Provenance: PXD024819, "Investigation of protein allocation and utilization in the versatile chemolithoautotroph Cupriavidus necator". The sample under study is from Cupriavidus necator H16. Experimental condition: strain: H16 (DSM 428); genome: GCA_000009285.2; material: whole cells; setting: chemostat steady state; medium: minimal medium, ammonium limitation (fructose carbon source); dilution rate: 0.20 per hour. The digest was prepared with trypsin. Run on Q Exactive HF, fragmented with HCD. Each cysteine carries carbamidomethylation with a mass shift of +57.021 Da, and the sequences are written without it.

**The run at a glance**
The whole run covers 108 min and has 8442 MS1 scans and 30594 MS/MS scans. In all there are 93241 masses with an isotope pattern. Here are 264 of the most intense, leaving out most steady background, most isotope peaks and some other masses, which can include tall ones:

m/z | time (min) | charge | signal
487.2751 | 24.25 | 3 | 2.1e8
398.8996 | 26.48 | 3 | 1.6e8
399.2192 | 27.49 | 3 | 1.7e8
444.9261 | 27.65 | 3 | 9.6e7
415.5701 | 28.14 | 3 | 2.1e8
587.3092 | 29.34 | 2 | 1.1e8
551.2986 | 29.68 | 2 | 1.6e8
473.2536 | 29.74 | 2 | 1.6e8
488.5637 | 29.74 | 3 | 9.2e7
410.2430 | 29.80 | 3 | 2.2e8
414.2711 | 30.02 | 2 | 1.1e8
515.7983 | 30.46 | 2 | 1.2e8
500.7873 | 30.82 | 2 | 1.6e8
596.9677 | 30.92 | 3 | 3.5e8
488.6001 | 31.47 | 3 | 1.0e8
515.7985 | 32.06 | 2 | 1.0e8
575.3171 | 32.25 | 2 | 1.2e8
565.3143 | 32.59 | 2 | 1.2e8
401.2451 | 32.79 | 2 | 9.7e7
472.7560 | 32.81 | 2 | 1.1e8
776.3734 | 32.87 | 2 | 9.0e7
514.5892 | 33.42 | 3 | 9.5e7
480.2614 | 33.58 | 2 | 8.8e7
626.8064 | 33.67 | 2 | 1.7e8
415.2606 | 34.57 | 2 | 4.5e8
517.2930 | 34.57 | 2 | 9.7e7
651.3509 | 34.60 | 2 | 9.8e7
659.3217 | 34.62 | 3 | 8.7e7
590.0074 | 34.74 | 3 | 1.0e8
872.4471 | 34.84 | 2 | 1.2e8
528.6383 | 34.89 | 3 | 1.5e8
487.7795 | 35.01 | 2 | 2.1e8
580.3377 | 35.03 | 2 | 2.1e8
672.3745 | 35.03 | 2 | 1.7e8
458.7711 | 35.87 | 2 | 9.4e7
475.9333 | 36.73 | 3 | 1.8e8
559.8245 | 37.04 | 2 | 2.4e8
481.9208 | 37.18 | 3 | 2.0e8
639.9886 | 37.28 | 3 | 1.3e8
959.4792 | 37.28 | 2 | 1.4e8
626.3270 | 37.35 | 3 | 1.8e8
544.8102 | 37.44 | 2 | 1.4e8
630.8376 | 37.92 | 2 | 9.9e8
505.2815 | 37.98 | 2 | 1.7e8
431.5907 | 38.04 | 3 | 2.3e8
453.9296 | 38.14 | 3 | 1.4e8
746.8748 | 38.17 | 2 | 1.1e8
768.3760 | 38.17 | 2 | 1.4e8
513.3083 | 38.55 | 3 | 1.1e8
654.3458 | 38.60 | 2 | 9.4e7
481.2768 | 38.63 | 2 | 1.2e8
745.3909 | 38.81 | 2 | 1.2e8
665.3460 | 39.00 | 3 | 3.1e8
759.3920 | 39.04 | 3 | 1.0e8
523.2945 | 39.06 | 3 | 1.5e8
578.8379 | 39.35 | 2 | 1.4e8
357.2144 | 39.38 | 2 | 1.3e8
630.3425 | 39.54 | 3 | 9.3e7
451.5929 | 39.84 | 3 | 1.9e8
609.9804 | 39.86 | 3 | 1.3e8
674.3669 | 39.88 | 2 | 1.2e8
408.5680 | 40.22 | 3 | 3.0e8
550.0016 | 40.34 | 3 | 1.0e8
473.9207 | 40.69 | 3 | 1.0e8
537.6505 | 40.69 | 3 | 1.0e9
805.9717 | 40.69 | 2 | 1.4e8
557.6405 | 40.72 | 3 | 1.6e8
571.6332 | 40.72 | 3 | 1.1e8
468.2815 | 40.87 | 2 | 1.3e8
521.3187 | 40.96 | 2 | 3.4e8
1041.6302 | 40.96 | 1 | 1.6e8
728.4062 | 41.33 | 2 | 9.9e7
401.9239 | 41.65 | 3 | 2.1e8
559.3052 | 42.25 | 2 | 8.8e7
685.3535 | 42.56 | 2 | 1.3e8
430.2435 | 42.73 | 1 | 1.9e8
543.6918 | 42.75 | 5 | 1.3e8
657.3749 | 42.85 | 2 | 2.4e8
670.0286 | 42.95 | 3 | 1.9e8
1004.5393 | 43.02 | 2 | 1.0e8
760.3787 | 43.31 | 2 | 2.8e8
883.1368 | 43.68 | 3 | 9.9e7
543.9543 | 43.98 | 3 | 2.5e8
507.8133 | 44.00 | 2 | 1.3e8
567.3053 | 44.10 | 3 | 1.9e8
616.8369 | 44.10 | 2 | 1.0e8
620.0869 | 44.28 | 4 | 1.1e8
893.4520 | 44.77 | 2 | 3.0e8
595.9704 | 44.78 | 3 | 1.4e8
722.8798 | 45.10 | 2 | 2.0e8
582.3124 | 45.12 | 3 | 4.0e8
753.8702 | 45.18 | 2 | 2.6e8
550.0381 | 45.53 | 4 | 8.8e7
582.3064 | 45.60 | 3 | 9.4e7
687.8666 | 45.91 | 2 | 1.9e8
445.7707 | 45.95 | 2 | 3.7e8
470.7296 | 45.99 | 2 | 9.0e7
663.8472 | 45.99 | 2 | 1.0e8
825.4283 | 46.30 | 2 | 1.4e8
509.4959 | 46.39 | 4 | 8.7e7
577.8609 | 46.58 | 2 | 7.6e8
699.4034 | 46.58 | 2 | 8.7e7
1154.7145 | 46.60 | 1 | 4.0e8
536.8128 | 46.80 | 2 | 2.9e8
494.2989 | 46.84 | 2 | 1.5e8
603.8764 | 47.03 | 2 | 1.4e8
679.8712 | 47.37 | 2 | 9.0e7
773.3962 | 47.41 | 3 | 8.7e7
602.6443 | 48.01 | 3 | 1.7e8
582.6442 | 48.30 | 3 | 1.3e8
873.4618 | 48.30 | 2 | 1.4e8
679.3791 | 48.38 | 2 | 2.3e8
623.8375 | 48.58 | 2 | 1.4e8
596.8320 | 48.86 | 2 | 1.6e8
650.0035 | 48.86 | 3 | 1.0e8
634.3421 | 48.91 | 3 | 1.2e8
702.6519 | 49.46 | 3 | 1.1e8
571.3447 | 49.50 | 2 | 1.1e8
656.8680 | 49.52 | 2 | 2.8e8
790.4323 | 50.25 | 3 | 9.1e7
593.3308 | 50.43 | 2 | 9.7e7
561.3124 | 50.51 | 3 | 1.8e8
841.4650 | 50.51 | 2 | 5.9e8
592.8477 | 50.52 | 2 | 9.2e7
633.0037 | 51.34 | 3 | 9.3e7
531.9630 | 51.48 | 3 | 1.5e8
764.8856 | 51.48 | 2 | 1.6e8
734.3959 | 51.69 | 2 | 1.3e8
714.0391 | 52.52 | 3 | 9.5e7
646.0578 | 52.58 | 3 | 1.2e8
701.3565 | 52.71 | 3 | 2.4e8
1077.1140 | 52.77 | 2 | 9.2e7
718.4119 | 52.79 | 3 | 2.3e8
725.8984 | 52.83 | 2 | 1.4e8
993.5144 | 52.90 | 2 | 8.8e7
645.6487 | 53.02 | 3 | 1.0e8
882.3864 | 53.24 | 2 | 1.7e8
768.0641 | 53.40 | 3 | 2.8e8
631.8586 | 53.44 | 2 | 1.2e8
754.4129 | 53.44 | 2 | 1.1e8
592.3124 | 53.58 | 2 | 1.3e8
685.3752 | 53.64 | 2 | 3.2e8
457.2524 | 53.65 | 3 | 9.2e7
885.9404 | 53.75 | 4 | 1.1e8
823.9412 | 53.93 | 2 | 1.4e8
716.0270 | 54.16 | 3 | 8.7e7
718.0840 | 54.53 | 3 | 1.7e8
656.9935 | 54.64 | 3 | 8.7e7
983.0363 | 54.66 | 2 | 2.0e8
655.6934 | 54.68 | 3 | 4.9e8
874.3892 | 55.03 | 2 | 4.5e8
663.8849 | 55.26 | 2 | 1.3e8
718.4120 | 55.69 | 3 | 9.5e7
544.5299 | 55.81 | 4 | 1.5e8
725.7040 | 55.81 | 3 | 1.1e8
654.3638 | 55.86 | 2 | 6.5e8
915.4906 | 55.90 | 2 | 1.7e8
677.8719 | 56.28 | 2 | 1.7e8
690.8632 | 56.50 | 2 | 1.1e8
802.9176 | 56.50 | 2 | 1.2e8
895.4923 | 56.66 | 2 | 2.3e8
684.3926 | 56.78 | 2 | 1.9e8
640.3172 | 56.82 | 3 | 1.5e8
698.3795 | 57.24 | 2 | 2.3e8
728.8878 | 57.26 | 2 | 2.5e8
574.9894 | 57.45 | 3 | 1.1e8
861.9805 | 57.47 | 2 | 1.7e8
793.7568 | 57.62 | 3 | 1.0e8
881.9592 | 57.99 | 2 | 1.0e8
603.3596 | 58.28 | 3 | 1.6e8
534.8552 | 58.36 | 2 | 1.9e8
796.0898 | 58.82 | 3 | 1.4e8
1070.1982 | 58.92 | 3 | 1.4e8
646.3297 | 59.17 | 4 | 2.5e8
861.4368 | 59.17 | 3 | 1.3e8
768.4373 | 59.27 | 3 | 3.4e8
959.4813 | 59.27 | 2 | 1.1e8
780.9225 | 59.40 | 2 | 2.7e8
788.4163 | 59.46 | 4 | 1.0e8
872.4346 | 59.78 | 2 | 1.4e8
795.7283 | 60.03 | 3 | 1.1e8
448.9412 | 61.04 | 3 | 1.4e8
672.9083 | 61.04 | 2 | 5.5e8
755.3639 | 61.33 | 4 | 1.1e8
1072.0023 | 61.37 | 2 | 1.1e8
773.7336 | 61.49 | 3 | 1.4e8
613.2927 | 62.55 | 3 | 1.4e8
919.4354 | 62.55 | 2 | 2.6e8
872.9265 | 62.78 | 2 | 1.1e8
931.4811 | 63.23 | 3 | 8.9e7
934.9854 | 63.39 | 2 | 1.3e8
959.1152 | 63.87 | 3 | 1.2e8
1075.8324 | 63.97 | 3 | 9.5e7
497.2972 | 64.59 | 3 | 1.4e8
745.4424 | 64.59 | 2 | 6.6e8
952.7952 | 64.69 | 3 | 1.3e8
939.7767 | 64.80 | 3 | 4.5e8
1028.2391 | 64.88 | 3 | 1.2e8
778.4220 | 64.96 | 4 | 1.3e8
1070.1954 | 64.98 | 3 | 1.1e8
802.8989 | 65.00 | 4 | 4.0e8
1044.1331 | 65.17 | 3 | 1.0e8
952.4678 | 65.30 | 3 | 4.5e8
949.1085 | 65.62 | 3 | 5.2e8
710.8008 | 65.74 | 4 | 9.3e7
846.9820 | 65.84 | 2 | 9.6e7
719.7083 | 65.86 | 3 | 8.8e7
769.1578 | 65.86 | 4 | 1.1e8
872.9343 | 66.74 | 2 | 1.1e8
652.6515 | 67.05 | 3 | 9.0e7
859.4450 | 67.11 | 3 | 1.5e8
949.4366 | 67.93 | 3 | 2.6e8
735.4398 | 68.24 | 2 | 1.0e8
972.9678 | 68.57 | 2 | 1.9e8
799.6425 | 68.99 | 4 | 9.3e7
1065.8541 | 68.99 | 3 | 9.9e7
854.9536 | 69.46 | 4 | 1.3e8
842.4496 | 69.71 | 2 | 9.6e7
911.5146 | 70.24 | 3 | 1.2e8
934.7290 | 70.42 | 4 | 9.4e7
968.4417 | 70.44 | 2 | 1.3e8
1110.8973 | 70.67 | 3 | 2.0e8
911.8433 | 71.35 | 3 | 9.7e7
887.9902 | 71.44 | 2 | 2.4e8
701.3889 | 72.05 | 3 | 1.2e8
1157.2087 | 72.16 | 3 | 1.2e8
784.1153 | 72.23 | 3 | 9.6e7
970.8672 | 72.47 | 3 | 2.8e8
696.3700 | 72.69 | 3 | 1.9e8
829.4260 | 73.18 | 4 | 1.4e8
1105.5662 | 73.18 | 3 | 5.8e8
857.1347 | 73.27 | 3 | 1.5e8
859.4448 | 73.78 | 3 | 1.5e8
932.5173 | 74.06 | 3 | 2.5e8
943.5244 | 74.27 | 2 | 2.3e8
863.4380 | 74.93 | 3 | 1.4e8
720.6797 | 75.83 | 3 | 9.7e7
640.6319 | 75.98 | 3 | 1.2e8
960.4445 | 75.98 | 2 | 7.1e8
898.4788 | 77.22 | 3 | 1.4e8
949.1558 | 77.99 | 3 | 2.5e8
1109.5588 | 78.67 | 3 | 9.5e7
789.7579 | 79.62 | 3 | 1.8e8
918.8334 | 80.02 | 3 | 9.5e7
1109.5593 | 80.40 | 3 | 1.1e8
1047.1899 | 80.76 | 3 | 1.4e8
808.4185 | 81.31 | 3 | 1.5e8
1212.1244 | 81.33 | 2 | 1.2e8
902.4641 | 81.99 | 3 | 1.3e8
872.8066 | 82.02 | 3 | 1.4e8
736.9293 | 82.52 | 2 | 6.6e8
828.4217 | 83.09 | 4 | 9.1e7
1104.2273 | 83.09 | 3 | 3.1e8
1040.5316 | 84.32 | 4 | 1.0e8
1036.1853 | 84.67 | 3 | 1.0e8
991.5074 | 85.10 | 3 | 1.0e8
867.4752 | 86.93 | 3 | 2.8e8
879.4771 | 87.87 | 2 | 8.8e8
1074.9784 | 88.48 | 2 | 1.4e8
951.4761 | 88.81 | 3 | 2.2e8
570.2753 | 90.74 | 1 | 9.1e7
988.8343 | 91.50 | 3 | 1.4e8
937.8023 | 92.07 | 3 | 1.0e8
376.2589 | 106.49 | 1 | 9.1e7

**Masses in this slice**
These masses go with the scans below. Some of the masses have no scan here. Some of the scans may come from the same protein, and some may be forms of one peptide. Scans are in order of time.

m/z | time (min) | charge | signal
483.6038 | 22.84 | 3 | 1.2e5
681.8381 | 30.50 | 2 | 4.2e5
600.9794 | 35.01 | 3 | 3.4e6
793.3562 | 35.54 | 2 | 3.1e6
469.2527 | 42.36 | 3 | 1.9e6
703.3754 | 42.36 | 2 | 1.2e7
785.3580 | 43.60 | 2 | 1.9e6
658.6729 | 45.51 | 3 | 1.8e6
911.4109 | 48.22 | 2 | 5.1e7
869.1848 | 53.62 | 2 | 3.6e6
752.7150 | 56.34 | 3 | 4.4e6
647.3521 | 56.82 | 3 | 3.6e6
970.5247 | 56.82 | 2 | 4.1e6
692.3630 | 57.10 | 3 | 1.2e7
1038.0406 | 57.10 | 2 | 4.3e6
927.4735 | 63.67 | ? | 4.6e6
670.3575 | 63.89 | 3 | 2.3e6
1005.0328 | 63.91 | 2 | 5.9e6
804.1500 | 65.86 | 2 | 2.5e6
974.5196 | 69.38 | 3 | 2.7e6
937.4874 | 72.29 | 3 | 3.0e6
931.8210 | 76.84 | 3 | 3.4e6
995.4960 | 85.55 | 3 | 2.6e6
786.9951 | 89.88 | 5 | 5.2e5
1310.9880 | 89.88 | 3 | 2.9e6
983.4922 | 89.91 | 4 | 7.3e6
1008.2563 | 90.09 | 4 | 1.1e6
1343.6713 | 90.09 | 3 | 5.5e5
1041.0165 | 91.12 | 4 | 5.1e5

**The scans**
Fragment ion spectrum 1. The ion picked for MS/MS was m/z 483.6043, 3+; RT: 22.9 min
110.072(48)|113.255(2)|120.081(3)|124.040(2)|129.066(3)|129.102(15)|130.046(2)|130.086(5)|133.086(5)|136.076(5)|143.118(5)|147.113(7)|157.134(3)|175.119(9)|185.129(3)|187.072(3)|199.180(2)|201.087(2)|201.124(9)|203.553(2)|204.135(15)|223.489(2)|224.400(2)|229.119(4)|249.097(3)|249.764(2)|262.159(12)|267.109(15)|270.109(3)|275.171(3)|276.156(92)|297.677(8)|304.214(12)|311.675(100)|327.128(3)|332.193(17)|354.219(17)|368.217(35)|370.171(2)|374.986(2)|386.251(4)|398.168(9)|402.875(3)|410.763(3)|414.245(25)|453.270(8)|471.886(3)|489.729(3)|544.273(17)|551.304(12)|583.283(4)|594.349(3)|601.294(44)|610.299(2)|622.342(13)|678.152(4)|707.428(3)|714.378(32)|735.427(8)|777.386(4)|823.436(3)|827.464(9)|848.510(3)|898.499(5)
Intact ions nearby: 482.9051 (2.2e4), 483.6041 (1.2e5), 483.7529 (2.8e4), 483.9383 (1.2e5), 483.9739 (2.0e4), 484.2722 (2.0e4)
Ions assigned:
mz,ion
147.113,y1
204.135,y2
275.171,y3
332.193,y4
544.273,y6
601.294,y7
714.378,y8
827.464,y9
898.499,y10
414.245,b4
551.304,b5
276.156,b5²⁺
622.342,b6
311.675,b6²⁺
735.427,b7
368.217,b7²⁺
848.510,b8
453.270,b9²⁺
129.102,y1-H2O
130.086,y1-NH3
386.251,a4
594.349,a6
707.428,a7
129.066,GA internal
157.134,AL-CO internal
185.129,AL internal
201.124,SI internal
270.109,GPN[Deamidated] internal
327.128,GPN[Deamidated]G internal
398.168,PN[Deamidated]GAG internal
110.072,imm. H
Candidate peptides:
1) RGSIHALIGPN[Deamidated]GAGK: 98%

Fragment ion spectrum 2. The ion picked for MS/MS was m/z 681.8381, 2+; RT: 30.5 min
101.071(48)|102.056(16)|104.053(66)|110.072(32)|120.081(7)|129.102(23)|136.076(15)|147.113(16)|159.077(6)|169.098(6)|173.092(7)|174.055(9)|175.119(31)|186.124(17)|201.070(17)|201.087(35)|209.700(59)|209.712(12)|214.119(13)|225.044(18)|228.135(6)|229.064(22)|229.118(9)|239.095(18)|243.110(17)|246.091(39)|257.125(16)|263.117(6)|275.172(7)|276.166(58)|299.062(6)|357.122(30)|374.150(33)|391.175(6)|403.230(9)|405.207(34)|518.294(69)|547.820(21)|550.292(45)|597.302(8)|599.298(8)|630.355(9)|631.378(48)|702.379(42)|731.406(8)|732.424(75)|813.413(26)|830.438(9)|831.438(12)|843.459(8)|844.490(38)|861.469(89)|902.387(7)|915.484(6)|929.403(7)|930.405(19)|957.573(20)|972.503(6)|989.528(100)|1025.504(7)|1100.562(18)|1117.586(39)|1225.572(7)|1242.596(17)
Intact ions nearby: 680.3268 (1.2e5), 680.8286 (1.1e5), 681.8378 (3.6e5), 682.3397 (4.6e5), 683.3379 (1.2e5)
Ions assigned:
mz,ion
175.119,y1
276.166,y2
405.207,y3
518.294,y4
631.378,y5
732.424,y6
861.469,y7
989.528,y8
1117.586,y9
246.091,b2
374.150,b3
843.459,y7-H2O
972.503,y8-NH3
1100.562,y9-NH3
550.292,y9-H2O²⁺
229.064,b2-NH3
357.122,b3-NH3
243.110,NQ internal
257.125,QQ internal
101.071,imm. Q
102.056,imm. E
104.053,imm. M
Candidate peptides:
1) MNQQETILETR: 99%

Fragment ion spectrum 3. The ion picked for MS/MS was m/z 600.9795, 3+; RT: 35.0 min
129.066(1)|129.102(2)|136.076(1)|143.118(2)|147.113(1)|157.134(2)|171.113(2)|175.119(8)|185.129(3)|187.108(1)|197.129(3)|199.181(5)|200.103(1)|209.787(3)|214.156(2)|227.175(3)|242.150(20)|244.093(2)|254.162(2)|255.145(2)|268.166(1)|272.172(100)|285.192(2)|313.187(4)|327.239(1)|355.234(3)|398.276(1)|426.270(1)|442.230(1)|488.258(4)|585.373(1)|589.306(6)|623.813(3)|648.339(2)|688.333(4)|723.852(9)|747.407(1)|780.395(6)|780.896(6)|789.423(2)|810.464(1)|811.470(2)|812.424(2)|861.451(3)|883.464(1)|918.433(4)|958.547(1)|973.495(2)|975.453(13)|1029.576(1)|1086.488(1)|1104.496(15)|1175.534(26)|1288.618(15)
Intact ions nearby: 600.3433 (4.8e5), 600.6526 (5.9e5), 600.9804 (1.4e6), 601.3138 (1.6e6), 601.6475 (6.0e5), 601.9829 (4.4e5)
Ions assigned:
mz,ion
175.119,y1
272.172,y2
623.813,y11²⁺
688.333,y12²⁺
723.852,y13²⁺
780.395,y14²⁺
129.066,b2
242.150,b3
355.234,b4
426.270,b5
254.162,y2-H2O
255.145,y2-NH3
214.156,a3
327.239,a4
398.276,a5
157.134,AI-CO internal
185.129,AI internal
187.108,VS internal
199.181,IL-CO internal
227.175,IL internal
136.076,imm. Y
780.896,y14²⁺ isotope
Candidate peptides:
1) GAILAEGPYAEVSRDPR: 90%

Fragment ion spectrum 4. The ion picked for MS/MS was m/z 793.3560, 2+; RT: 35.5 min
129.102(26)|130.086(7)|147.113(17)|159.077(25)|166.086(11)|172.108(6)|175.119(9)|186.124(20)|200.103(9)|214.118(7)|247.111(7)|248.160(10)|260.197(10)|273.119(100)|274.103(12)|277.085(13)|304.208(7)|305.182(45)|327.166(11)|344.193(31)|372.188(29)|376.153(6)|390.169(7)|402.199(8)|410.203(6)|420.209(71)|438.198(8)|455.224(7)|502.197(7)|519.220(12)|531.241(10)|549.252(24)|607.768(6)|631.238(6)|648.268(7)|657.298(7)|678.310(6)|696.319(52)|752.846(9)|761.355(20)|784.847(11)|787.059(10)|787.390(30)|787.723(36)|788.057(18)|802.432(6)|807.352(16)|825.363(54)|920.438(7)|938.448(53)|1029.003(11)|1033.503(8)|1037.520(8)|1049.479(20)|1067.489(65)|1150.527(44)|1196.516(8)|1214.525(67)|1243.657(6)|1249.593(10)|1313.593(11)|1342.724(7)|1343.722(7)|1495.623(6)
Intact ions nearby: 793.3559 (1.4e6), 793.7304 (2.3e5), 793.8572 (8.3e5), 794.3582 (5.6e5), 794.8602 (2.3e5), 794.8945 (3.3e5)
Ions assigned:
mz,ion
147.113,y1
248.160,y2
305.182,y3
420.209,y4
549.252,y5
696.319,y6
825.363,y7
938.448,y8
1067.489,y9
1214.525,y10
607.768,y10²⁺
1313.593,y11
657.298,y11²⁺
159.077,b2
273.119,b3
372.188,b4
519.220,b5
648.268,b6
761.355,b7
129.102,y1-H2O
130.086,y1-NH3
402.199,y4-H2O
531.241,y5-H2O
678.310,y6-H2O
807.352,y7-H2O
920.438,y8-H2O
1049.479,y9-H2O
1150.527,y10-CH4SO
1196.516,y10-H2O
1249.593,y11-CH4SO
455.224,b5-CH4SO
502.197,b5-NH3
631.238,b6-NH3
344.193,a4
784.847,prec-NH3²⁺
186.124,NV-CO internal
214.118,NV internal
247.111,VM[Oxidation] internal
274.103,N[Deamidated]GT internal
277.085,M[Oxidation]E internal
376.153,VM[Oxidation]E internal
390.169,M[Oxidation]EL internal
Candidate peptides:
1) TGNVM[Oxidation]ELEFEN[Deamidated]GTK: 99%

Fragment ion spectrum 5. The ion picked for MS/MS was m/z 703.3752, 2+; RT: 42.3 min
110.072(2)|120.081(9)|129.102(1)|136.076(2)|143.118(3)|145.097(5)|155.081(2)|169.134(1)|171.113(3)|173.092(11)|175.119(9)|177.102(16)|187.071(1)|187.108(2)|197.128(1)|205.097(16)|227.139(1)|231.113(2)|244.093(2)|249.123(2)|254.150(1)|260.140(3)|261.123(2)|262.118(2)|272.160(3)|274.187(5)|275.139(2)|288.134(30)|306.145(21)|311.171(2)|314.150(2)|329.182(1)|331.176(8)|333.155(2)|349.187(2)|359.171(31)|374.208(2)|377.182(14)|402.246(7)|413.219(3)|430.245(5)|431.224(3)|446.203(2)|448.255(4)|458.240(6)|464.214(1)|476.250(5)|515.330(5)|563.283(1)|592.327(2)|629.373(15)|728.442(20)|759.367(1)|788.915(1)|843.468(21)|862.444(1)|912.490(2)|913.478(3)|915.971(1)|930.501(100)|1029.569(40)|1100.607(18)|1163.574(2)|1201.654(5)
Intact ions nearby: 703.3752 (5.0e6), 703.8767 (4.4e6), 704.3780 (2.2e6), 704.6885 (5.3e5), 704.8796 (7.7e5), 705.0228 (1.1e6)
Ions assigned:
mz,ion
175.119,y1
274.187,y2
402.246,y3
515.330,y4
629.373,y5
728.442,y6
843.468,y7
930.501,y8
1029.569,y9
1100.607,y10
1201.654,y11
205.097,b2
306.145,b3
377.182,b4
476.250,b5
563.283,b6
912.490,y8-H2O
913.478,y8-NH3
592.327,y11-H2O²⁺
288.134,b3-H2O
359.171,b4-H2O
458.240,b5-H2O
759.367,b8-H2O
177.102,a2
349.187,a4
448.255,a5
143.118,AV-CO internal
145.097,TA-CO internal
155.081,TA-H2O internal
171.113,AV internal
173.092,TA internal
187.108,VS internal
231.113,FT-H2O internal
249.123,FT internal
254.150,TAV-H2O internal
272.160,TAV internal
120.081,imm. F
Candidate peptides:
1) GFTAVSDVNLQVR: 99%

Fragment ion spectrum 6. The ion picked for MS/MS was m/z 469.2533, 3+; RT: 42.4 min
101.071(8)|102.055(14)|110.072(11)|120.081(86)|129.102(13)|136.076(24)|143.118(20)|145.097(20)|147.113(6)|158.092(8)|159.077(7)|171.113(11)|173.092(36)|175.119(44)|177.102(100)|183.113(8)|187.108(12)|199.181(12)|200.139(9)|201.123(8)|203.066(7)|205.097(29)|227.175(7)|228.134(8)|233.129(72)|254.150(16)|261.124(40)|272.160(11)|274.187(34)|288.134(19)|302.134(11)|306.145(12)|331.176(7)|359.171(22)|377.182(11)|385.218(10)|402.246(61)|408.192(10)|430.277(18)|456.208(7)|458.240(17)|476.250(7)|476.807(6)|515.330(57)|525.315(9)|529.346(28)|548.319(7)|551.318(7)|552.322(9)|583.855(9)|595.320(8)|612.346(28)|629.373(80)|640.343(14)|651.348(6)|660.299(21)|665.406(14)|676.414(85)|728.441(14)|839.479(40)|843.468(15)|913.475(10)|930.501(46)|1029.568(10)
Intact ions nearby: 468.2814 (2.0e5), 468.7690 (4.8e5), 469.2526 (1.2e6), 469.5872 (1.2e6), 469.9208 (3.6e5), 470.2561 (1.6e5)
The same neutral mass as scan 5, at another charge and at about the same time. The peaks in common include that scan's y2, y3, y4, y5, y6, y7, y8 and y9.
Ions assigned:
mz,ion
175.119,y1
274.187,y2
402.246,y3
515.330,y4
629.373,y5
728.441,y6
843.468,y7
930.501,y8
1029.568,y9
205.097,b2
306.145,b3
377.182,b4
476.250,b5
158.092,y1-NH3
385.218,y3-NH3
612.346,y5-NH3
913.475,y8-NH3
288.134,b3-H2O
359.171,b4-H2O
458.240,b5-H2O
660.299,b7-H2O
177.102,a2
143.118,AV-CO internal
145.097,TA-CO internal
171.113,AV internal
173.092,TA internal
187.108,VS internal
200.139,NL-CO internal
203.066,SD internal
228.134,NL internal
254.150,TAV-H2O internal
272.160,TAV internal
302.134,VSD internal
101.071,imm. Q
120.081,imm. F
Candidate peptides:
1) GFTAVSDVNLQVR: 99%

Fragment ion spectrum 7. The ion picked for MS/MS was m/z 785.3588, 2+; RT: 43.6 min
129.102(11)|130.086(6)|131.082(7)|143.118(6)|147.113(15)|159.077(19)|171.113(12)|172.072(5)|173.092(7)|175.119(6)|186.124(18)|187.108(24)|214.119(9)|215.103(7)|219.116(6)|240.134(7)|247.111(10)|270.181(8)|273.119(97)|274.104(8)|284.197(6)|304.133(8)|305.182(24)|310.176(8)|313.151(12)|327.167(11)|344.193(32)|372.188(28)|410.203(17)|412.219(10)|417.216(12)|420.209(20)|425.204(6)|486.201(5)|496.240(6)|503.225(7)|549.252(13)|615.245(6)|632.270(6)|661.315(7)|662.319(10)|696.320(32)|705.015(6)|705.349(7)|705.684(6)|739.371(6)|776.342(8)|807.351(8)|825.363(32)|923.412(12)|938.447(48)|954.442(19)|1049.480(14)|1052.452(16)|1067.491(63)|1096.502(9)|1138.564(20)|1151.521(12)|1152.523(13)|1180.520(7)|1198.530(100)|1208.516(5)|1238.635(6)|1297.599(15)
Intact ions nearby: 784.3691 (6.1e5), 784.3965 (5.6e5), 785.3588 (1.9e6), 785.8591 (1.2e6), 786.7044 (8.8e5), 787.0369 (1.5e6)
Against scan 4, this peptide measures about 15.99 Da lighter. Shared peaks include that scan's y1, y3, y4, y5, y6, y7, y8 and y9. Shifted by that mass: that scan's b5 to 503.225, b6 to 632.270, y10 to 1198.530, y11 to 1297.599.
Ions assigned:
mz,ion
147.113,y1
305.182,y3
420.209,y4
549.252,y5
696.320,y6
825.363,y7
938.447,y8
1067.491,y9
1198.530,y10
1297.599,y11
159.077,b2
273.119,b3
372.188,b4
503.225,b5
632.270,b6
129.102,y1-H2O
130.086,y1-NH3
807.351,y7-H2O
1049.480,y9-H2O
1180.520,y10-H2O
486.201,b5-NH3
615.245,b6-NH3
131.082,a2
344.193,a4
172.072,GN internal
186.124,NV-CO internal
214.119,NV internal
274.104,N[Deamidated]GT internal
Candidate peptides:
1) TGNVMELEFEN[Deamidated]GTK: 99%

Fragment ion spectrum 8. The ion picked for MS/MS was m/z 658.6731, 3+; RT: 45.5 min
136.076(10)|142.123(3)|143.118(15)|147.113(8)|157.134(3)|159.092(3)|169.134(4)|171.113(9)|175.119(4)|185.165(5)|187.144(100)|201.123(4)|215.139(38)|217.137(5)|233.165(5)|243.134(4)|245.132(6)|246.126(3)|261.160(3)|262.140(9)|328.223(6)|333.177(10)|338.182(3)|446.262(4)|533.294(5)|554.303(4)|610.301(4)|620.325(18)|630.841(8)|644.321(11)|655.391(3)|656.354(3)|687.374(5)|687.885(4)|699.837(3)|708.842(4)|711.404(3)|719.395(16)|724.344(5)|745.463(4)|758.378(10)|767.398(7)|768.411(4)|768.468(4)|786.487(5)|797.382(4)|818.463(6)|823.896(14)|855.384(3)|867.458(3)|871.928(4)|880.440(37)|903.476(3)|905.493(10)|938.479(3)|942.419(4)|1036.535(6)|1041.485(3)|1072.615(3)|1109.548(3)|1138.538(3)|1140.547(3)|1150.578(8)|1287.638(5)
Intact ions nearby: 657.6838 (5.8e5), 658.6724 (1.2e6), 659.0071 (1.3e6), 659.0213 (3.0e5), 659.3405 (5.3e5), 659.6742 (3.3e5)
Ions assigned:
mz,ion
147.113,y1
262.140,y2
333.177,y3
446.262,y4
533.294,y5
620.325,y6
719.395,y7
818.463,y8
905.493,y9
1036.535,y10
1150.578,y11
1287.638,y12
644.321,y12²⁺
708.842,y13²⁺
758.378,y14²⁺
823.896,y15²⁺
880.440,y16²⁺
215.139,b2
328.223,b3
687.374,b6
938.479,b8
699.837,y13-H2O²⁺
871.928,y16-NH3²⁺
1138.538,b10-H2O
187.144,a2
201.123,SI internal
217.137,LM-CO internal
245.132,LM internal
Candidate peptides:
1) TILMVEHNMSVVSSIADK: 99%

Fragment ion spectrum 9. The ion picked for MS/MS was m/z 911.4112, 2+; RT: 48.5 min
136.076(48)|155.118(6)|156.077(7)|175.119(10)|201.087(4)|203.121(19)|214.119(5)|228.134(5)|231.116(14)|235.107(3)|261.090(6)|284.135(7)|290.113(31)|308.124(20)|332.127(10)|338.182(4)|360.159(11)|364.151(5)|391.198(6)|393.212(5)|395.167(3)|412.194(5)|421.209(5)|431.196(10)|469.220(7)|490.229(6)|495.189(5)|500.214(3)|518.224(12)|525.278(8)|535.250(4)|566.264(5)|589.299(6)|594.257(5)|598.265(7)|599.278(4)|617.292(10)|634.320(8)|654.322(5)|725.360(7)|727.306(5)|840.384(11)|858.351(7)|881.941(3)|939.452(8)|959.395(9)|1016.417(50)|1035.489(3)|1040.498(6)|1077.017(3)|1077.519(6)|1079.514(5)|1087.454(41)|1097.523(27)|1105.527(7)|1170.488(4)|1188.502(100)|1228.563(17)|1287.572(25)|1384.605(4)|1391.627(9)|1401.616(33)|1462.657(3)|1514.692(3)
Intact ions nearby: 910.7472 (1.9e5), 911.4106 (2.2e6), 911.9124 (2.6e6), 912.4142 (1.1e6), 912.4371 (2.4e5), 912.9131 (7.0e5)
Ions assigned:
mz,ion
156.077,y1
284.135,y3
412.194,y4
525.278,y5
654.322,y6
725.360,y7
840.384,y8
939.452,y9
1040.498,y10
1097.523,y11
1228.563,y12
1391.627,y13
1462.657,y14
231.116,b2
360.159,b3
431.196,b4
594.257,b5
395.167,y4-NH3
1079.514,y11-H2O
203.121,a2
566.264,a5
332.127,MEA internal
364.151,EAY internal
495.189,MEAY internal
136.076,imm. Y
Candidate peptides:
1) VMEAYMGTVDAELQGAH: 99%
Likely co-fragmented peptide: GSYLNVTAGTMEEMYR (2+), giving y1 175.119, b3 308.124, y2 338.182, b4 421.209, y3 469.220, b5 535.250, y4 598.265, b6 634.320, y5 727.306, y6 858.351, y7 959.395, y8 1016.417, y9 1087.454, y10 1188.502, y11 1287.572, y12 1401.616, y13 1514.692

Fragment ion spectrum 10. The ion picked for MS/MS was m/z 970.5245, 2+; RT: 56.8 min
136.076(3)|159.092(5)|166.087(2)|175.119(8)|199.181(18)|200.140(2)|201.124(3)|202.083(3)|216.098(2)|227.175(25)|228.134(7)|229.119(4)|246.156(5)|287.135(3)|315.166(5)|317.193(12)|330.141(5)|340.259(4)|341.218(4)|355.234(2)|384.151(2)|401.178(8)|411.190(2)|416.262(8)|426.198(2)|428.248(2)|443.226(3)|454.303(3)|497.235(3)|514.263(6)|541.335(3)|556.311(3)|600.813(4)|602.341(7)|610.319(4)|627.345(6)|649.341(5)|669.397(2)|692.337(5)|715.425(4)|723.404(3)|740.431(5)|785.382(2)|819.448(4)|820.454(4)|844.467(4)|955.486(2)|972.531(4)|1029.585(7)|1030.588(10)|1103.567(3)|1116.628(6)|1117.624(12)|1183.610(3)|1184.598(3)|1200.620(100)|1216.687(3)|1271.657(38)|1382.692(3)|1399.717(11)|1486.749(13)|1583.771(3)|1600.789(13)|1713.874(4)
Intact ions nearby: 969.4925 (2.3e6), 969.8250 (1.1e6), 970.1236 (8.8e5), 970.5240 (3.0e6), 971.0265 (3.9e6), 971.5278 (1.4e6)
Ions assigned:
mz,ion
175.119,y1
246.156,y2
317.193,y3
416.262,y4
602.341,y5
715.425,y6
844.467,y7
972.531,y8
1103.567,y9
1200.620,y10
600.813,y10²⁺
1271.657,y11
1399.717,y12
1486.749,y13
1600.789,y14
1713.874,y15
227.175,b2
340.259,b3
454.303,b4
541.335,b5
669.397,b6
740.431,b7
1382.692,y12-NH3
1583.771,y14-NH3
723.404,b7-NH3
820.454,b8-NH3
199.181,a2
200.140,IN-CO internal
202.083,NS internal
216.098,SQ internal
228.134,IN internal
287.135,SQA internal
315.166,INS internal
330.141,NSQ internal
341.218,IIN internal
401.178,NSQA internal
428.248,IINS internal
443.226,INSQ internal
159.092,imm. W
Candidate peptides:
1) IIINSQAPMQELWVAAR: 99%

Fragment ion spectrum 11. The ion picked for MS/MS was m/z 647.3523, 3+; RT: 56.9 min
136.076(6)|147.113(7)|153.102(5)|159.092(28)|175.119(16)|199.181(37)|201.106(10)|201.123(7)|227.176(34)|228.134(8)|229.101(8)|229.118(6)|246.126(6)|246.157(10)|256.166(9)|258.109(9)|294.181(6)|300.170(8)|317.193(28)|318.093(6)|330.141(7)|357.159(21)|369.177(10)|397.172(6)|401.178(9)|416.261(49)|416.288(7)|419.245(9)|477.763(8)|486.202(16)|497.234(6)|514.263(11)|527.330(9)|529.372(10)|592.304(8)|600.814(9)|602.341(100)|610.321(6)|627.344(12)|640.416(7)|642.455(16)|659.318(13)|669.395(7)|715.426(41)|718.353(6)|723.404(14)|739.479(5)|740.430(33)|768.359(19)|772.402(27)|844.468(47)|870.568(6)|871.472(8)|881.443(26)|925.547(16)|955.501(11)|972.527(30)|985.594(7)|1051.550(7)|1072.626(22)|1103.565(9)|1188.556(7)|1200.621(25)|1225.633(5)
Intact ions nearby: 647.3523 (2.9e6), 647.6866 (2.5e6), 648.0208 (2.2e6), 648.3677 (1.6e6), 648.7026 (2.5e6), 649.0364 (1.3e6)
Same neutral mass as scan 10, in a different charge state and at about the same time. The peaks in common include scan 10's y4, y5, y6, y7, y8, y9, y10 and y10²⁺.
Ions assigned:
mz,ion
175.119,y1
246.157,y2
317.193,y3
416.261,y4
602.341,y5
715.426,y6
844.468,y7
972.527,y8
1103.565,y9
1200.621,y10
600.814,y10²⁺
227.176,b2
669.395,b6
740.430,b7
1225.633,b11
300.170,y3-NH3
955.501,y8-NH3
477.763,y8-H2O²⁺
592.304,y10-NH3²⁺
723.404,b7-NH3
199.181,a2
201.106,PM-CO internal
228.134,IN internal
229.101,PM internal
258.109,QE internal
330.141,NSQ internal
357.159,PMQ internal
401.178,NSQA internal
486.202,PMQE internal
159.092,imm. W
Candidate peptides:
1) IIINSQAPMQELWVAAR: 99%

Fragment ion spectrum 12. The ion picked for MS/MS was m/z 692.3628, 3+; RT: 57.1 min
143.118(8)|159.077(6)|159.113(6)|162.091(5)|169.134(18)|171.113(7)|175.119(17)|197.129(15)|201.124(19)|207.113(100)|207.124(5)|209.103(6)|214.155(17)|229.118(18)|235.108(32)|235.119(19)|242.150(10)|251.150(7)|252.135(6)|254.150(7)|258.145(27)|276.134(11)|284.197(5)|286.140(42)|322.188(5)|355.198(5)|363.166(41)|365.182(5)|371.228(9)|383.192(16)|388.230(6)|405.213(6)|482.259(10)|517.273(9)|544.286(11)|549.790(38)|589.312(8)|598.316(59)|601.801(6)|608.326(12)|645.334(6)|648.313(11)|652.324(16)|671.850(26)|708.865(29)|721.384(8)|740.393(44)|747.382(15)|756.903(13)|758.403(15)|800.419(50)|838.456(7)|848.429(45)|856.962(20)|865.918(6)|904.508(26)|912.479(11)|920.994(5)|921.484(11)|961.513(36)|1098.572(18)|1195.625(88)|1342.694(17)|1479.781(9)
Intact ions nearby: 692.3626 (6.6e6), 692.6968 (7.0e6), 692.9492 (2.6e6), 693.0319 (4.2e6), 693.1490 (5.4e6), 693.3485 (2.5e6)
Ions assigned:
mz,ion
175.119,y1
388.230,y3
517.273,y4
648.313,y5
747.382,y6
848.429,y7
961.513,y8
1098.572,y9
549.790,y9²⁺
1195.625,y10
598.316,y10²⁺
1342.694,y11
671.850,y11²⁺
721.384,y12²⁺
756.903,y13²⁺
800.419,y14²⁺
856.962,y15²⁺
920.994,y16²⁺
235.108,b2
363.166,b3
589.312,y10-H2O²⁺
912.479,y16-NH3²⁺
207.113,a2
143.118,AV-CO internal
159.077,SA internal
171.113,AV internal
201.124,IS internal
207.124,PH-CO internal
214.155,QI-CO internal
235.119,PH internal
242.150,QI internal
251.150,HL internal
258.145,SAV internal
276.134,FQ internal
371.228,ISAV internal
405.213,SAVF internal
Candidate peptides:
1) SFQISAVFPHLTVMENVR: 99%

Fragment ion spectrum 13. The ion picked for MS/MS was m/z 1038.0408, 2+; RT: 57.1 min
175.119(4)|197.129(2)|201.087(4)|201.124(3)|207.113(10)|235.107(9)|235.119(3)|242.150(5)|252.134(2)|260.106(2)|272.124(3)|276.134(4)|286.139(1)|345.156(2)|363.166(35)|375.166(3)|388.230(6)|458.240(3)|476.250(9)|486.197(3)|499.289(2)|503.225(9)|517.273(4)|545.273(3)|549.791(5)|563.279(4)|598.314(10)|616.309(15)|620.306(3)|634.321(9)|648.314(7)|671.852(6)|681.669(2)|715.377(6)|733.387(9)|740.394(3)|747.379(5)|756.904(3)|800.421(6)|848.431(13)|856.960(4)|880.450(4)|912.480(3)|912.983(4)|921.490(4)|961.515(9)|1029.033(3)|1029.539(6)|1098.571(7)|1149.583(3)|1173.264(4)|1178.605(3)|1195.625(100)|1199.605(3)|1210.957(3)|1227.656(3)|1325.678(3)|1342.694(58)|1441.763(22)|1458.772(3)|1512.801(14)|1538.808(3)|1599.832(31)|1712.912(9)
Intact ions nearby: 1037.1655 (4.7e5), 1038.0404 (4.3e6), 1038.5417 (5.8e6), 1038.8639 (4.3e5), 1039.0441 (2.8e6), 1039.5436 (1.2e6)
Same neutral mass as scan 12, at another charge and at about the same time. The peaks in common include scan 12's y9²⁺, y10, y10²⁺, y11, y11²⁺, y13²⁺, y14²⁺ and y15²⁺.
Ions assigned:
mz,ion
175.119,y1
388.230,y3
517.273,y4
648.314,y5
747.379,y6
848.431,y7
961.515,y8
1098.571,y9
549.791,y9²⁺
1195.625,y10
598.314,y10²⁺
1342.694,y11
671.852,y11²⁺
1441.763,y12
1512.801,y13
756.904,y13²⁺
1599.832,y14
800.421,y14²⁺
1712.912,y15
856.960,y15²⁺
235.107,b2
363.166,b3
476.250,b4
563.279,b5
634.321,b6
733.387,b7
880.450,b8
1227.656,b11
1178.605,y10-NH3
1325.678,y11-NH3
912.480,y16-NH3²⁺
345.156,b3-H2O
458.240,b4-H2O
545.273,b5-H2O
616.309,b6-H2O
715.377,b7-H2O
207.113,a2
1029.033,prec-H2O²⁺
201.124,IS internal
235.119,PH internal
242.150,QI internal
276.134,FQ internal
912.983,y16-NH3²⁺ isotope
1029.539,prec-H2O²⁺ isotope
Candidate peptides:
1) SFQISAVFPHLTVMENVR: 99%

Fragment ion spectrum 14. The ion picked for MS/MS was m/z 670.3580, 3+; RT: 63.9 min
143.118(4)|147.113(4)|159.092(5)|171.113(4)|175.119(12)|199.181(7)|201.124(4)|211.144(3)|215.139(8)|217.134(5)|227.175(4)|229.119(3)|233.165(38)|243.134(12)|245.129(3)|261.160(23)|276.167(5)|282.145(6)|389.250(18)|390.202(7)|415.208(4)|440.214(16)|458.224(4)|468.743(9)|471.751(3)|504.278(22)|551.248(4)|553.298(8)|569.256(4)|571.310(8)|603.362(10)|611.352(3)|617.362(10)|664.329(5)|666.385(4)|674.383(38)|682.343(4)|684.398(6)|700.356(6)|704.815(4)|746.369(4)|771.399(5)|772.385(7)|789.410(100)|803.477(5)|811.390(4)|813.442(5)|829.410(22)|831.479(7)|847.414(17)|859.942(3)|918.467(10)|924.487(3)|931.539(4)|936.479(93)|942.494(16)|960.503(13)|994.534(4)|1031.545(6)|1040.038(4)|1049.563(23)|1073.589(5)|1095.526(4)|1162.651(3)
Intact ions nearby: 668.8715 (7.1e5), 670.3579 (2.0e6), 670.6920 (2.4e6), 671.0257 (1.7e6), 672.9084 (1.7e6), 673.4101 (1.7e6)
Ions assigned:
mz,ion
175.119,y1
276.167,y2
389.250,y3
504.278,y4
617.362,y5
674.383,y6
789.410,y7
936.479,y8
468.743,y8²⁺
1049.563,y9
1162.651,y10
261.160,b2
390.202,b3
746.369,b7
847.414,b8
960.503,b9
1073.589,b10
771.399,y7-H2O
772.385,y7-NH3
918.467,y8-H2O
1031.545,y9-H2O
829.410,b8-H2O
942.494,b9-H2O
233.165,a2
143.118,GI-CO internal
171.113,GI internal
199.181,IL-CO internal
201.124,ID-CO internal
215.139,TI internal
227.175,IL internal
229.119,ID internal
243.134,LE internal
458.224,PTTGT internal
571.310,PTTGTI internal
Candidate peptides:
1) FLEPTTGTILFN[Deamidated]GIDITR: 99%

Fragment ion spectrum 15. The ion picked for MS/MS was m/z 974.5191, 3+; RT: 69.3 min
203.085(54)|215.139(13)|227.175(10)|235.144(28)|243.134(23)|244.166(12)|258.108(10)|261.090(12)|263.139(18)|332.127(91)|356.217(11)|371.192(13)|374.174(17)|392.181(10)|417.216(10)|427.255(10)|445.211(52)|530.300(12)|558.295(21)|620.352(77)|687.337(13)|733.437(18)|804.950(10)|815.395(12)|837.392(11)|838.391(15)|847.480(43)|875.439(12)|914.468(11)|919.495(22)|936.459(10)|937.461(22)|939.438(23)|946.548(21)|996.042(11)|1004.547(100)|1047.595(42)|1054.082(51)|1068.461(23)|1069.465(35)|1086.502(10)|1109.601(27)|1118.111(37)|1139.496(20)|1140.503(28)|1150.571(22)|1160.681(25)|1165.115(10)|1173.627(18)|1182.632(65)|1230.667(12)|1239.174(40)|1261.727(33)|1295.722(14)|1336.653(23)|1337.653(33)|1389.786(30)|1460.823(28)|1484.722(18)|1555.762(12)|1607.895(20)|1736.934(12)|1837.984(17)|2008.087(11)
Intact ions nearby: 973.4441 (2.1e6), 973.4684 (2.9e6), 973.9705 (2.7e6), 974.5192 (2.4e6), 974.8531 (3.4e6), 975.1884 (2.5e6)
Ions assigned:
mz,ion
620.352,y5
733.437,y6
847.480,y7
946.548,y8
1047.595,y9
1160.681,y10
1261.727,y11
1389.786,y12
1460.823,y13
1607.895,y14
1736.934,y15
1837.984,y16
919.495,y16²⁺
2008.087,y18
1004.547,y18²⁺
1054.082,y19²⁺
1118.111,y20²⁺
1182.632,y21²⁺
1239.174,y22²⁺
1295.722,y23²⁺
203.085,b2
332.127,b3
445.211,b4
558.295,b5
687.337,b6
815.395,b7
914.468,b8
996.042,y18-NH3²⁺
1109.601,y20-NH3²⁺
1173.627,y21-H2O²⁺
1230.667,y22-NH3²⁺
417.216,a4
530.300,a5
215.139,LT internal
227.175,LL internal
243.134,EL internal
258.108,EQ internal
261.090,ME internal
356.217,ELL internal
371.192,LEQ internal
374.174,MEL internal
Candidate peptides:
1) AMELLEQVGLTEFAQTLTVNLPYGRK: 99%

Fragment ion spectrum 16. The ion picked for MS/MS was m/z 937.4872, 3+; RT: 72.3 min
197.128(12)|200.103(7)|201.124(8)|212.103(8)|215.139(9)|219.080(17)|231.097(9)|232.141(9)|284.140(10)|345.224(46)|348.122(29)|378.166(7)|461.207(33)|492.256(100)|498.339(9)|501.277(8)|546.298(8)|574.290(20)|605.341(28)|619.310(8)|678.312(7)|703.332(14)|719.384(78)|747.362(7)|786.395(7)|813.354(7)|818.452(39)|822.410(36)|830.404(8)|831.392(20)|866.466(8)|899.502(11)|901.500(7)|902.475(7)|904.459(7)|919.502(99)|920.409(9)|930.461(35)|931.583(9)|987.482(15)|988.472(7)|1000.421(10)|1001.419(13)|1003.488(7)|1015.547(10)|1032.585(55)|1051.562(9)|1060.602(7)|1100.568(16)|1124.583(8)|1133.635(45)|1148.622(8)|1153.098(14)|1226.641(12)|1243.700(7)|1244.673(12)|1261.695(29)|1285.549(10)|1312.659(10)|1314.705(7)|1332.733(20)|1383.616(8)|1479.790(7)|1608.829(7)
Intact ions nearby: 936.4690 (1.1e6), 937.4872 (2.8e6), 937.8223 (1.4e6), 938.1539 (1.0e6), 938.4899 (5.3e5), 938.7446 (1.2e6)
Ions assigned:
mz,ion
232.141,y2
492.256,y4
605.341,y5
719.384,y6
818.452,y7
919.502,y8
1032.585,y9
1133.635,y10
1261.695,y11
1332.733,y12
1479.790,y13
1608.829,y14
219.080,b2
348.122,b3
461.207,b4
574.290,b5
703.332,b6
831.392,b7
930.461,b8
987.482,b9
1100.568,b10
902.475,y8-NH3
1244.673,y11-NH3
1314.705,y12-H2O
866.466,b8-CH4SO
546.298,a5
197.128,LT-H2O internal
200.103,AQ internal
201.124,TV internal
215.139,LT internal
231.097,TE internal
378.166,TEF internal
Candidate peptides:
1) AM[Oxidation]ELLEQVGLTEFAQTLTVNLPYGR isolated at M+1: 99%

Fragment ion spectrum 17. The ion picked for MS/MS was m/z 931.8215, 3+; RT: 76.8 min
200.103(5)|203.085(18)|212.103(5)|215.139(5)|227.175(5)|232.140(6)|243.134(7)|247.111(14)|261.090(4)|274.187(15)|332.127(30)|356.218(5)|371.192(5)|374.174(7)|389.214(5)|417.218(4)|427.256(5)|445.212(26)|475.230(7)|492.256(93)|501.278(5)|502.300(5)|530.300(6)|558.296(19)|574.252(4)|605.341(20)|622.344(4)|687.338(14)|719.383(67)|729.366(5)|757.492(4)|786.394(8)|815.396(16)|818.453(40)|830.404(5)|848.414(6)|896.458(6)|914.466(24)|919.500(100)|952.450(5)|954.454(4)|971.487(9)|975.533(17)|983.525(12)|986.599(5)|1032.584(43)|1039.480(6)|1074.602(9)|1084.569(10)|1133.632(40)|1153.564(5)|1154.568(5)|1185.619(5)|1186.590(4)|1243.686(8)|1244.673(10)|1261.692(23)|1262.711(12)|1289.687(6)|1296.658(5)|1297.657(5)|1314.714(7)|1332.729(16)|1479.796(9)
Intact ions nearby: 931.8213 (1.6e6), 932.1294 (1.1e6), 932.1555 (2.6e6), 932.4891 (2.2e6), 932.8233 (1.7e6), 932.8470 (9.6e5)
Compared with scan 15, the neutral mass is about 128.09 Da lighter. Recurring here: scan 15's b2, b3, b4, b5, b6, b7 and b8. Shifted by that mass: that scan's y5 to 492.256 (y4 here), y6 to 605.341 (y5 here), y7 to 719.383 (y6 here), y8 to 818.453 (y7 here), y9 to 919.500 (y8 here).
Ions assigned:
mz,ion
232.140,y2
492.256,y4
605.341,y5
719.383,y6
818.453,y7
919.500,y8
1032.584,y9
1133.632,y10
1261.692,y11
1332.729,y12
1479.796,y13
203.085,b2
332.127,b3
445.212,b4
558.296,b5
687.338,b6
815.396,b7
914.466,b8
971.487,b9
1084.569,b10
1185.619,b11
475.230,y4-NH3
1243.686,y11-H2O
1244.673,y11-NH3
622.344,y11-H2O²⁺
1314.714,y12-H2O
896.458,b8-H2O
954.454,b9-NH3
1296.658,b12-H2O
417.218,a4
530.300,a5
200.103,AQ internal
215.139,LT internal
227.175,LL internal
243.134,EL internal
261.090,ME internal
356.218,ELL internal
371.192,LEQ internal
374.174,MEL internal
1297.657,b12-H2O isotope
Candidate peptides:
1) AMELLEQVGLTEFAQTLTVNLPYGR: 99%

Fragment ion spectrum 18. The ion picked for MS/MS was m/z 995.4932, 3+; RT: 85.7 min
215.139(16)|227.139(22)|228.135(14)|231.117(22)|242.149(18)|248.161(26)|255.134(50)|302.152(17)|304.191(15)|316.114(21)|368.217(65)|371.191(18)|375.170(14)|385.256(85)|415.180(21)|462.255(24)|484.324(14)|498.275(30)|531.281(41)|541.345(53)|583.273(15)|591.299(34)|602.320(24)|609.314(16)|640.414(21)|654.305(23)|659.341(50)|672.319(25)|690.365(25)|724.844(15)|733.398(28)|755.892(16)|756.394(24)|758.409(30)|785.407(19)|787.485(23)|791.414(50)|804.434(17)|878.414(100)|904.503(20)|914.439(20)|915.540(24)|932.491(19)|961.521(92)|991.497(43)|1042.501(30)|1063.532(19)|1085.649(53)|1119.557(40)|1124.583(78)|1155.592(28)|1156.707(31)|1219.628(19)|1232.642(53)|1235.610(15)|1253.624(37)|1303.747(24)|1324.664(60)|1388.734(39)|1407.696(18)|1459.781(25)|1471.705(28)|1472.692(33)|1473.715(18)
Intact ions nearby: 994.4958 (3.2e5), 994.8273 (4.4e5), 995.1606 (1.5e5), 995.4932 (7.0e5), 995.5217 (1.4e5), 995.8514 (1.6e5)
Ions assigned:
mz,ion
724.844,b13²⁺
Candidate peptides:
1) WIDTRN[Deamidated]GGELYAALSGYVSEQAGAALTLG: 40%
2) something else: 60%

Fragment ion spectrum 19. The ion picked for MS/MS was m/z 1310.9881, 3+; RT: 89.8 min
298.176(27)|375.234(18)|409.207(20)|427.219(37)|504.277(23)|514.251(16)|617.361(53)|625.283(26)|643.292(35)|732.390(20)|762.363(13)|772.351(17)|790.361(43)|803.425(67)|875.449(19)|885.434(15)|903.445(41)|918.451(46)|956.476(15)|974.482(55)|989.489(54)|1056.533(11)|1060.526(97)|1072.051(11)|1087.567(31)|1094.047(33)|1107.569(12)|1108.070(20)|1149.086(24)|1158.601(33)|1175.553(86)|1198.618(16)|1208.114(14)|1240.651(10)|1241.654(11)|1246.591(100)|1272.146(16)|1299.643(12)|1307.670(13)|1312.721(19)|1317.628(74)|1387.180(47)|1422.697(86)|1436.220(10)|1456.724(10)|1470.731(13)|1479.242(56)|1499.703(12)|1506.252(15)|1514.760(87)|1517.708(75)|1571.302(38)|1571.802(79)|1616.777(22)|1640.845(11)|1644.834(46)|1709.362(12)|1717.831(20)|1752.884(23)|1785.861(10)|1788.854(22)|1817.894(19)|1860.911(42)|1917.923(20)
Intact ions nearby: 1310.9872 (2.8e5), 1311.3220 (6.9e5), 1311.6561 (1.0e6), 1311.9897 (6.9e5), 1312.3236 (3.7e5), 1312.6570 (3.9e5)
Ions assigned:
mz,ion
375.234,y3
504.277,y4
617.361,y5
732.390,y6
803.425,y7
918.451,y8
989.489,y9
1060.526,y10
1175.553,y11
1246.591,y12
1317.628,y13
1517.708,y15
1616.777,y16
1717.831,y17
1788.854,y18
1094.047,y21²⁺
1208.114,y23²⁺
1387.180,y26²⁺
1422.697,y27²⁺
1479.242,y28²⁺
1514.760,y29²⁺
1571.302,y30²⁺
1644.834,y31²⁺
1709.362,y32²⁺
1752.884,y33²⁺
1860.911,y35²⁺
298.176,b3
427.219,b4
514.251,b5
643.292,b6
790.361,b7
903.445,b8
974.482,b9
1087.567,b10
1158.601,b11
1072.051,b19²⁺
1107.569,b20²⁺
1272.146,b23²⁺
1307.670,b24²⁺
1436.220,b27²⁺
1470.731,y28-NH3²⁺
1506.252,y29-NH3²⁺
409.207,b4-H2O
625.283,b6-H2O
772.351,b7-H2O
885.434,b8-H2O
956.476,b9-H2O
1149.086,b21-H2O²⁺
1198.618,b22-H2O²⁺
762.363,a7
875.449,a8
1108.070,b20²⁺ isotope
1571.802,y30²⁺ isotope
Candidate peptides:
1) PLSESEFLALATQELDRIEATVEAAADAADADIEISR: 99%

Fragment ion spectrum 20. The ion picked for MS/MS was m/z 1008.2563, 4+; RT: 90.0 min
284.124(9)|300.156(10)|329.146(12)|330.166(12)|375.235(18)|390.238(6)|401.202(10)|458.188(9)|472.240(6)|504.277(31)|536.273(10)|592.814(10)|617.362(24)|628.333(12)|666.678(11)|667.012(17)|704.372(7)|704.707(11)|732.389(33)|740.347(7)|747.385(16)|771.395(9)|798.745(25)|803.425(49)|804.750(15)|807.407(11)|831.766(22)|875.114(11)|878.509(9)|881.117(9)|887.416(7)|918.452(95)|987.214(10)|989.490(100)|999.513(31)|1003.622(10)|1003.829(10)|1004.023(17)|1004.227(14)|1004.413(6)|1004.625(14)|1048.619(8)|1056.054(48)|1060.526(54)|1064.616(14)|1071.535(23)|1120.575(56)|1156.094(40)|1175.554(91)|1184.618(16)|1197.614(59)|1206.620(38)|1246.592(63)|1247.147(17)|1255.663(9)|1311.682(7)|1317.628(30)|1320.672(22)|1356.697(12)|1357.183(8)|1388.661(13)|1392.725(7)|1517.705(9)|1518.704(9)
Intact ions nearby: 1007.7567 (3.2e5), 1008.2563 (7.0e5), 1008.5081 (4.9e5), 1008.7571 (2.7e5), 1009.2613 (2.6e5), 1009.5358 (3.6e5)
Ions assigned:
mz,ion
375.235,y3
504.277,y4
617.362,y5
732.389,y6
803.425,y7
918.452,y8
989.490,y9
1060.526,y10
1175.554,y11
1246.592,y12
1317.628,y13
1388.661,y14
1517.705,y15
740.347,b7
887.416,b8
1071.535,b10
1184.618,b11
1255.663,b12
1356.697,b13
999.513,b18²⁺
1056.054,b19²⁺
1120.575,b20²⁺
1156.094,b21²⁺
1206.620,b22²⁺
1320.672,b24²⁺
1197.614,b22-H2O²⁺
1247.147,b23-H2O²⁺
300.156,VEA internal
329.146,AAAD internal
330.166,LSE internal
401.202,EATV internal
472.240,TQEL internal
1518.704,y15 isotope
Candidate peptides:
1) PPLSESEFLALATQELDRIEATVEAAADAADADIEISR isolated at M+2: 99%

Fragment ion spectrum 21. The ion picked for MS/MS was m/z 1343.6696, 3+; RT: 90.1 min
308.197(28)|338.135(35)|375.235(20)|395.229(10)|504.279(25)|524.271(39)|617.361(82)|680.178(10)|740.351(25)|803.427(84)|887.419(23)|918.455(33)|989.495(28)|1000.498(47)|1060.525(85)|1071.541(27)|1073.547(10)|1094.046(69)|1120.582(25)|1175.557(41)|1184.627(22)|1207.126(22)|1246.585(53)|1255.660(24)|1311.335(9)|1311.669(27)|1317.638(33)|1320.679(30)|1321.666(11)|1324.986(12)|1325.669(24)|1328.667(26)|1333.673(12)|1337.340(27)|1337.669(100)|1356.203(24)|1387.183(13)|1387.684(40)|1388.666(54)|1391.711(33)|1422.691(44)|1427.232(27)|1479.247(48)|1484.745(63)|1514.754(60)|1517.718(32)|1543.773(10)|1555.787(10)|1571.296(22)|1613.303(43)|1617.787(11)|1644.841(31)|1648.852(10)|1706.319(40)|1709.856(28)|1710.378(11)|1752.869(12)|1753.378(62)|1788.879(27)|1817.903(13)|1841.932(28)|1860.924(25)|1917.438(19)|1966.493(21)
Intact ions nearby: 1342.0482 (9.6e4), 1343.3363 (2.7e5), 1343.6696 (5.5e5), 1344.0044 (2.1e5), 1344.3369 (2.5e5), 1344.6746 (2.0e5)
Ions assigned:
mz,ion
375.235,y3
504.279,y4
617.361,y5
803.427,y7
918.455,y8
989.495,y9
1060.525,y10
1175.557,y11
1246.585,y12
1317.638,y13
1388.666,y14
1517.718,y15
1788.879,y18
1094.046,y21²⁺
1387.183,y26²⁺
1422.691,y27²⁺
1479.247,y28²⁺
1514.754,y29²⁺
1571.296,y30²⁺
1644.841,y31²⁺
1752.869,y33²⁺
1860.924,y35²⁺
1917.438,y36²⁺
308.197,b3
395.229,b4
524.271,b5
740.351,b7
887.419,b8
1000.498,b9
1071.541,b10
1184.627,b11
1255.660,b12
1484.745,b14
1841.932,b17
1120.582,b20²⁺
1320.679,b24²⁺
1356.203,b25²⁺
1391.711,b26²⁺
1427.232,b27²⁺
1555.787,b30²⁺
1613.303,b31²⁺
1706.319,b33²⁺
1709.856,b16-NH3
1311.669,b24-H2O²⁺
1337.340,prec-H2O³⁺
1337.669,prec-NH3³⁺
1387.684,y26²⁺ isotope
1753.378,y33²⁺ isotope
Candidate peptides:
1) PPLSESEFLALATQELDRIEATVEAAADAADADIEISR isolated at M+1: 99%

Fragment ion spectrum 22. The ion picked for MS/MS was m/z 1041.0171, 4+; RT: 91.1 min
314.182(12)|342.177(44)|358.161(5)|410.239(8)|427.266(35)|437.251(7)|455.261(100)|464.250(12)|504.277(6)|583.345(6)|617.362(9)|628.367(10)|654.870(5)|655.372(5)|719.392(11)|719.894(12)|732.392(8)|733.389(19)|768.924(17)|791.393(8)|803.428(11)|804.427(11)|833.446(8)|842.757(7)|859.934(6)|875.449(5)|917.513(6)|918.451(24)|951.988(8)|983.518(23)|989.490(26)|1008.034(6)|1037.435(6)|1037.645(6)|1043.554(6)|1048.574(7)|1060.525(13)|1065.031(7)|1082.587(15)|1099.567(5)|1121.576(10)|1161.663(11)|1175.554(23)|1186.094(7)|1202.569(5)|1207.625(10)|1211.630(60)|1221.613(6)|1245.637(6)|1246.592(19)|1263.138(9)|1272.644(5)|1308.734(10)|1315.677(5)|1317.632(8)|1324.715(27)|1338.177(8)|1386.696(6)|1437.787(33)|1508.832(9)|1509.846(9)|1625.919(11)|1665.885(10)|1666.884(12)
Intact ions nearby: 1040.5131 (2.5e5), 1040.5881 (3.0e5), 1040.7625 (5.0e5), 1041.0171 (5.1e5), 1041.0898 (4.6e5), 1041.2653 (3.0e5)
Ions assigned:
mz,ion
504.277,y4
617.362,y5
732.392,y6
803.428,y7
918.451,y8
989.490,y9
1060.525,y10
1175.554,y11
1246.592,y12
1317.632,y13
1202.569,b11
1386.696,b13
1065.031,b19²⁺
1121.576,b20²⁺
1186.094,b21²⁺
1221.613,b22²⁺
1263.138,b23-H2O²⁺
358.161,ELD internal
733.389,y6 isotope
804.427,y7 isotope
Candidate peptides:
1) MPPLSESEFLALATQELDRIEATVEAAADAADADIEISR isolated at M+2: 90%

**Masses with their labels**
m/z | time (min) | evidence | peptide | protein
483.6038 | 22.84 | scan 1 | RGSIHALIGPN[Deamidated]GAGK | ABC transporter ATP-binding protein (Q0K5K2)
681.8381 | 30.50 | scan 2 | MNQQETILETR | ABC transporter ATP-binding protein (Q0K5K2)
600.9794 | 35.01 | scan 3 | GAILAEGPYAEVSRDPR | ABC transporter ATP-binding protein (Q0K5K2)
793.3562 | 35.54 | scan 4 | TGNVM[Oxidation]ELEFEN[Deamidated]GTK | cyaY
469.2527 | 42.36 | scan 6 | GFTAVSDVNLQVR | ABC transporter ATP-binding protein (Q0K5K2)
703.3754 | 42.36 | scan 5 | GFTAVSDVNLQVR | ABC transporter ATP-binding protein (Q0K5K2)
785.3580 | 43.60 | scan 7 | TGNVMELEFEN[Deamidated]GTK | cyaY
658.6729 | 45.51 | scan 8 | TILMVEHNMSVVSSIADK | ABC transporter ATP-binding protein (Q0K5K2)
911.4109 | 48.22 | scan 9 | VMEAYMGTVDAELQGAH | ABC transporter ATP-binding protein (Q0K5K2)
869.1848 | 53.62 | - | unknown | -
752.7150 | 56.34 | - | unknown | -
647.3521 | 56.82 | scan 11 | IIINSQAPMQELWVAAR | cyaY
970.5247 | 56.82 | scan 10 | IIINSQAPMQELWVAAR | cyaY
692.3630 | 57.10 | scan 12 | SFQISAVFPHLTVMENVR | ABC transporter ATP-binding protein (Q0K5K2)
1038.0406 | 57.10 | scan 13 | SFQISAVFPHLTVMENVR | ABC transporter ATP-binding protein (Q0K5K2)
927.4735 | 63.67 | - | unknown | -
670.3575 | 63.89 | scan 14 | FLEPTTGTILFN[Deamidated]GIDITR | ABC transporter ATP-binding protein (Q0K5K2)
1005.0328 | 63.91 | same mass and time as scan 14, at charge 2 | FLEPTTGTILFN[Deamidated]GIDITR | ABC transporter ATP-binding protein (Q0K5K2)
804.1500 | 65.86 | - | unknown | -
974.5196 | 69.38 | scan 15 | AMELLEQVGLTEFAQTLTVNLPYGRK | ABC transporter ATP-binding protein (Q0K5K2)
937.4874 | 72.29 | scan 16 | AM[Oxidation]ELLEQVGLTEFAQTLTVNLPYGR isolated at M+1 | ABC transporter ATP-binding protein (Q0K5K2)
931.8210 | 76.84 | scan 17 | AMELLEQVGLTEFAQTLTVNLPYGR | ABC transporter ATP-binding protein (Q0K5K2)
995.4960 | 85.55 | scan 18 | WIDTRN[Deamidated]GGELYAALSGYVSEQAGAALTLG (only a guess) | cyaY, if the peptide is right
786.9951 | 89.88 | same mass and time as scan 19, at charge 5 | PLSESEFLALATQELDRIEATVEAAADAADADIEISR | cyaY
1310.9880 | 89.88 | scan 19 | PLSESEFLALATQELDRIEATVEAAADAADADIEISR | cyaY
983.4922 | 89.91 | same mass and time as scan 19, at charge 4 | PLSESEFLALATQELDRIEATVEAAADAADADIEISR | cyaY
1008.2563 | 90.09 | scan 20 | PPLSESEFLALATQELDRIEATVEAAADAADADIEISR isolated at M+2 | cyaY
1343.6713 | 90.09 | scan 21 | PPLSESEFLALATQELDRIEATVEAAADAADADIEISR isolated at M+1 | cyaY
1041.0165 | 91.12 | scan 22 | MPPLSESEFLALATQELDRIEATVEAAADAADADIEISR isolated at M+2 | cyaY

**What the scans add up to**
- Scans 1, 2, 3, 5, 6, 8, 9, 12, 13, 14, 15, 16 and 17: 10 peptides of ABC transporter ATP-binding protein (H16_A3662, Q0K5K2). These scans cover residues 1-11, 19-46, 56-73, 87-104, 131-156, 201-218 and 225-258 of its 258 residues.
- Scans 4, 7, 10, 11, 19, 20, 21 and 22: 5 peptides of Iron-sulfur cluster assembly protein CyaY (cyaY, Q0K661). These scans cover residues 1-70 of its 111 residues. Scan 18 may belong here too.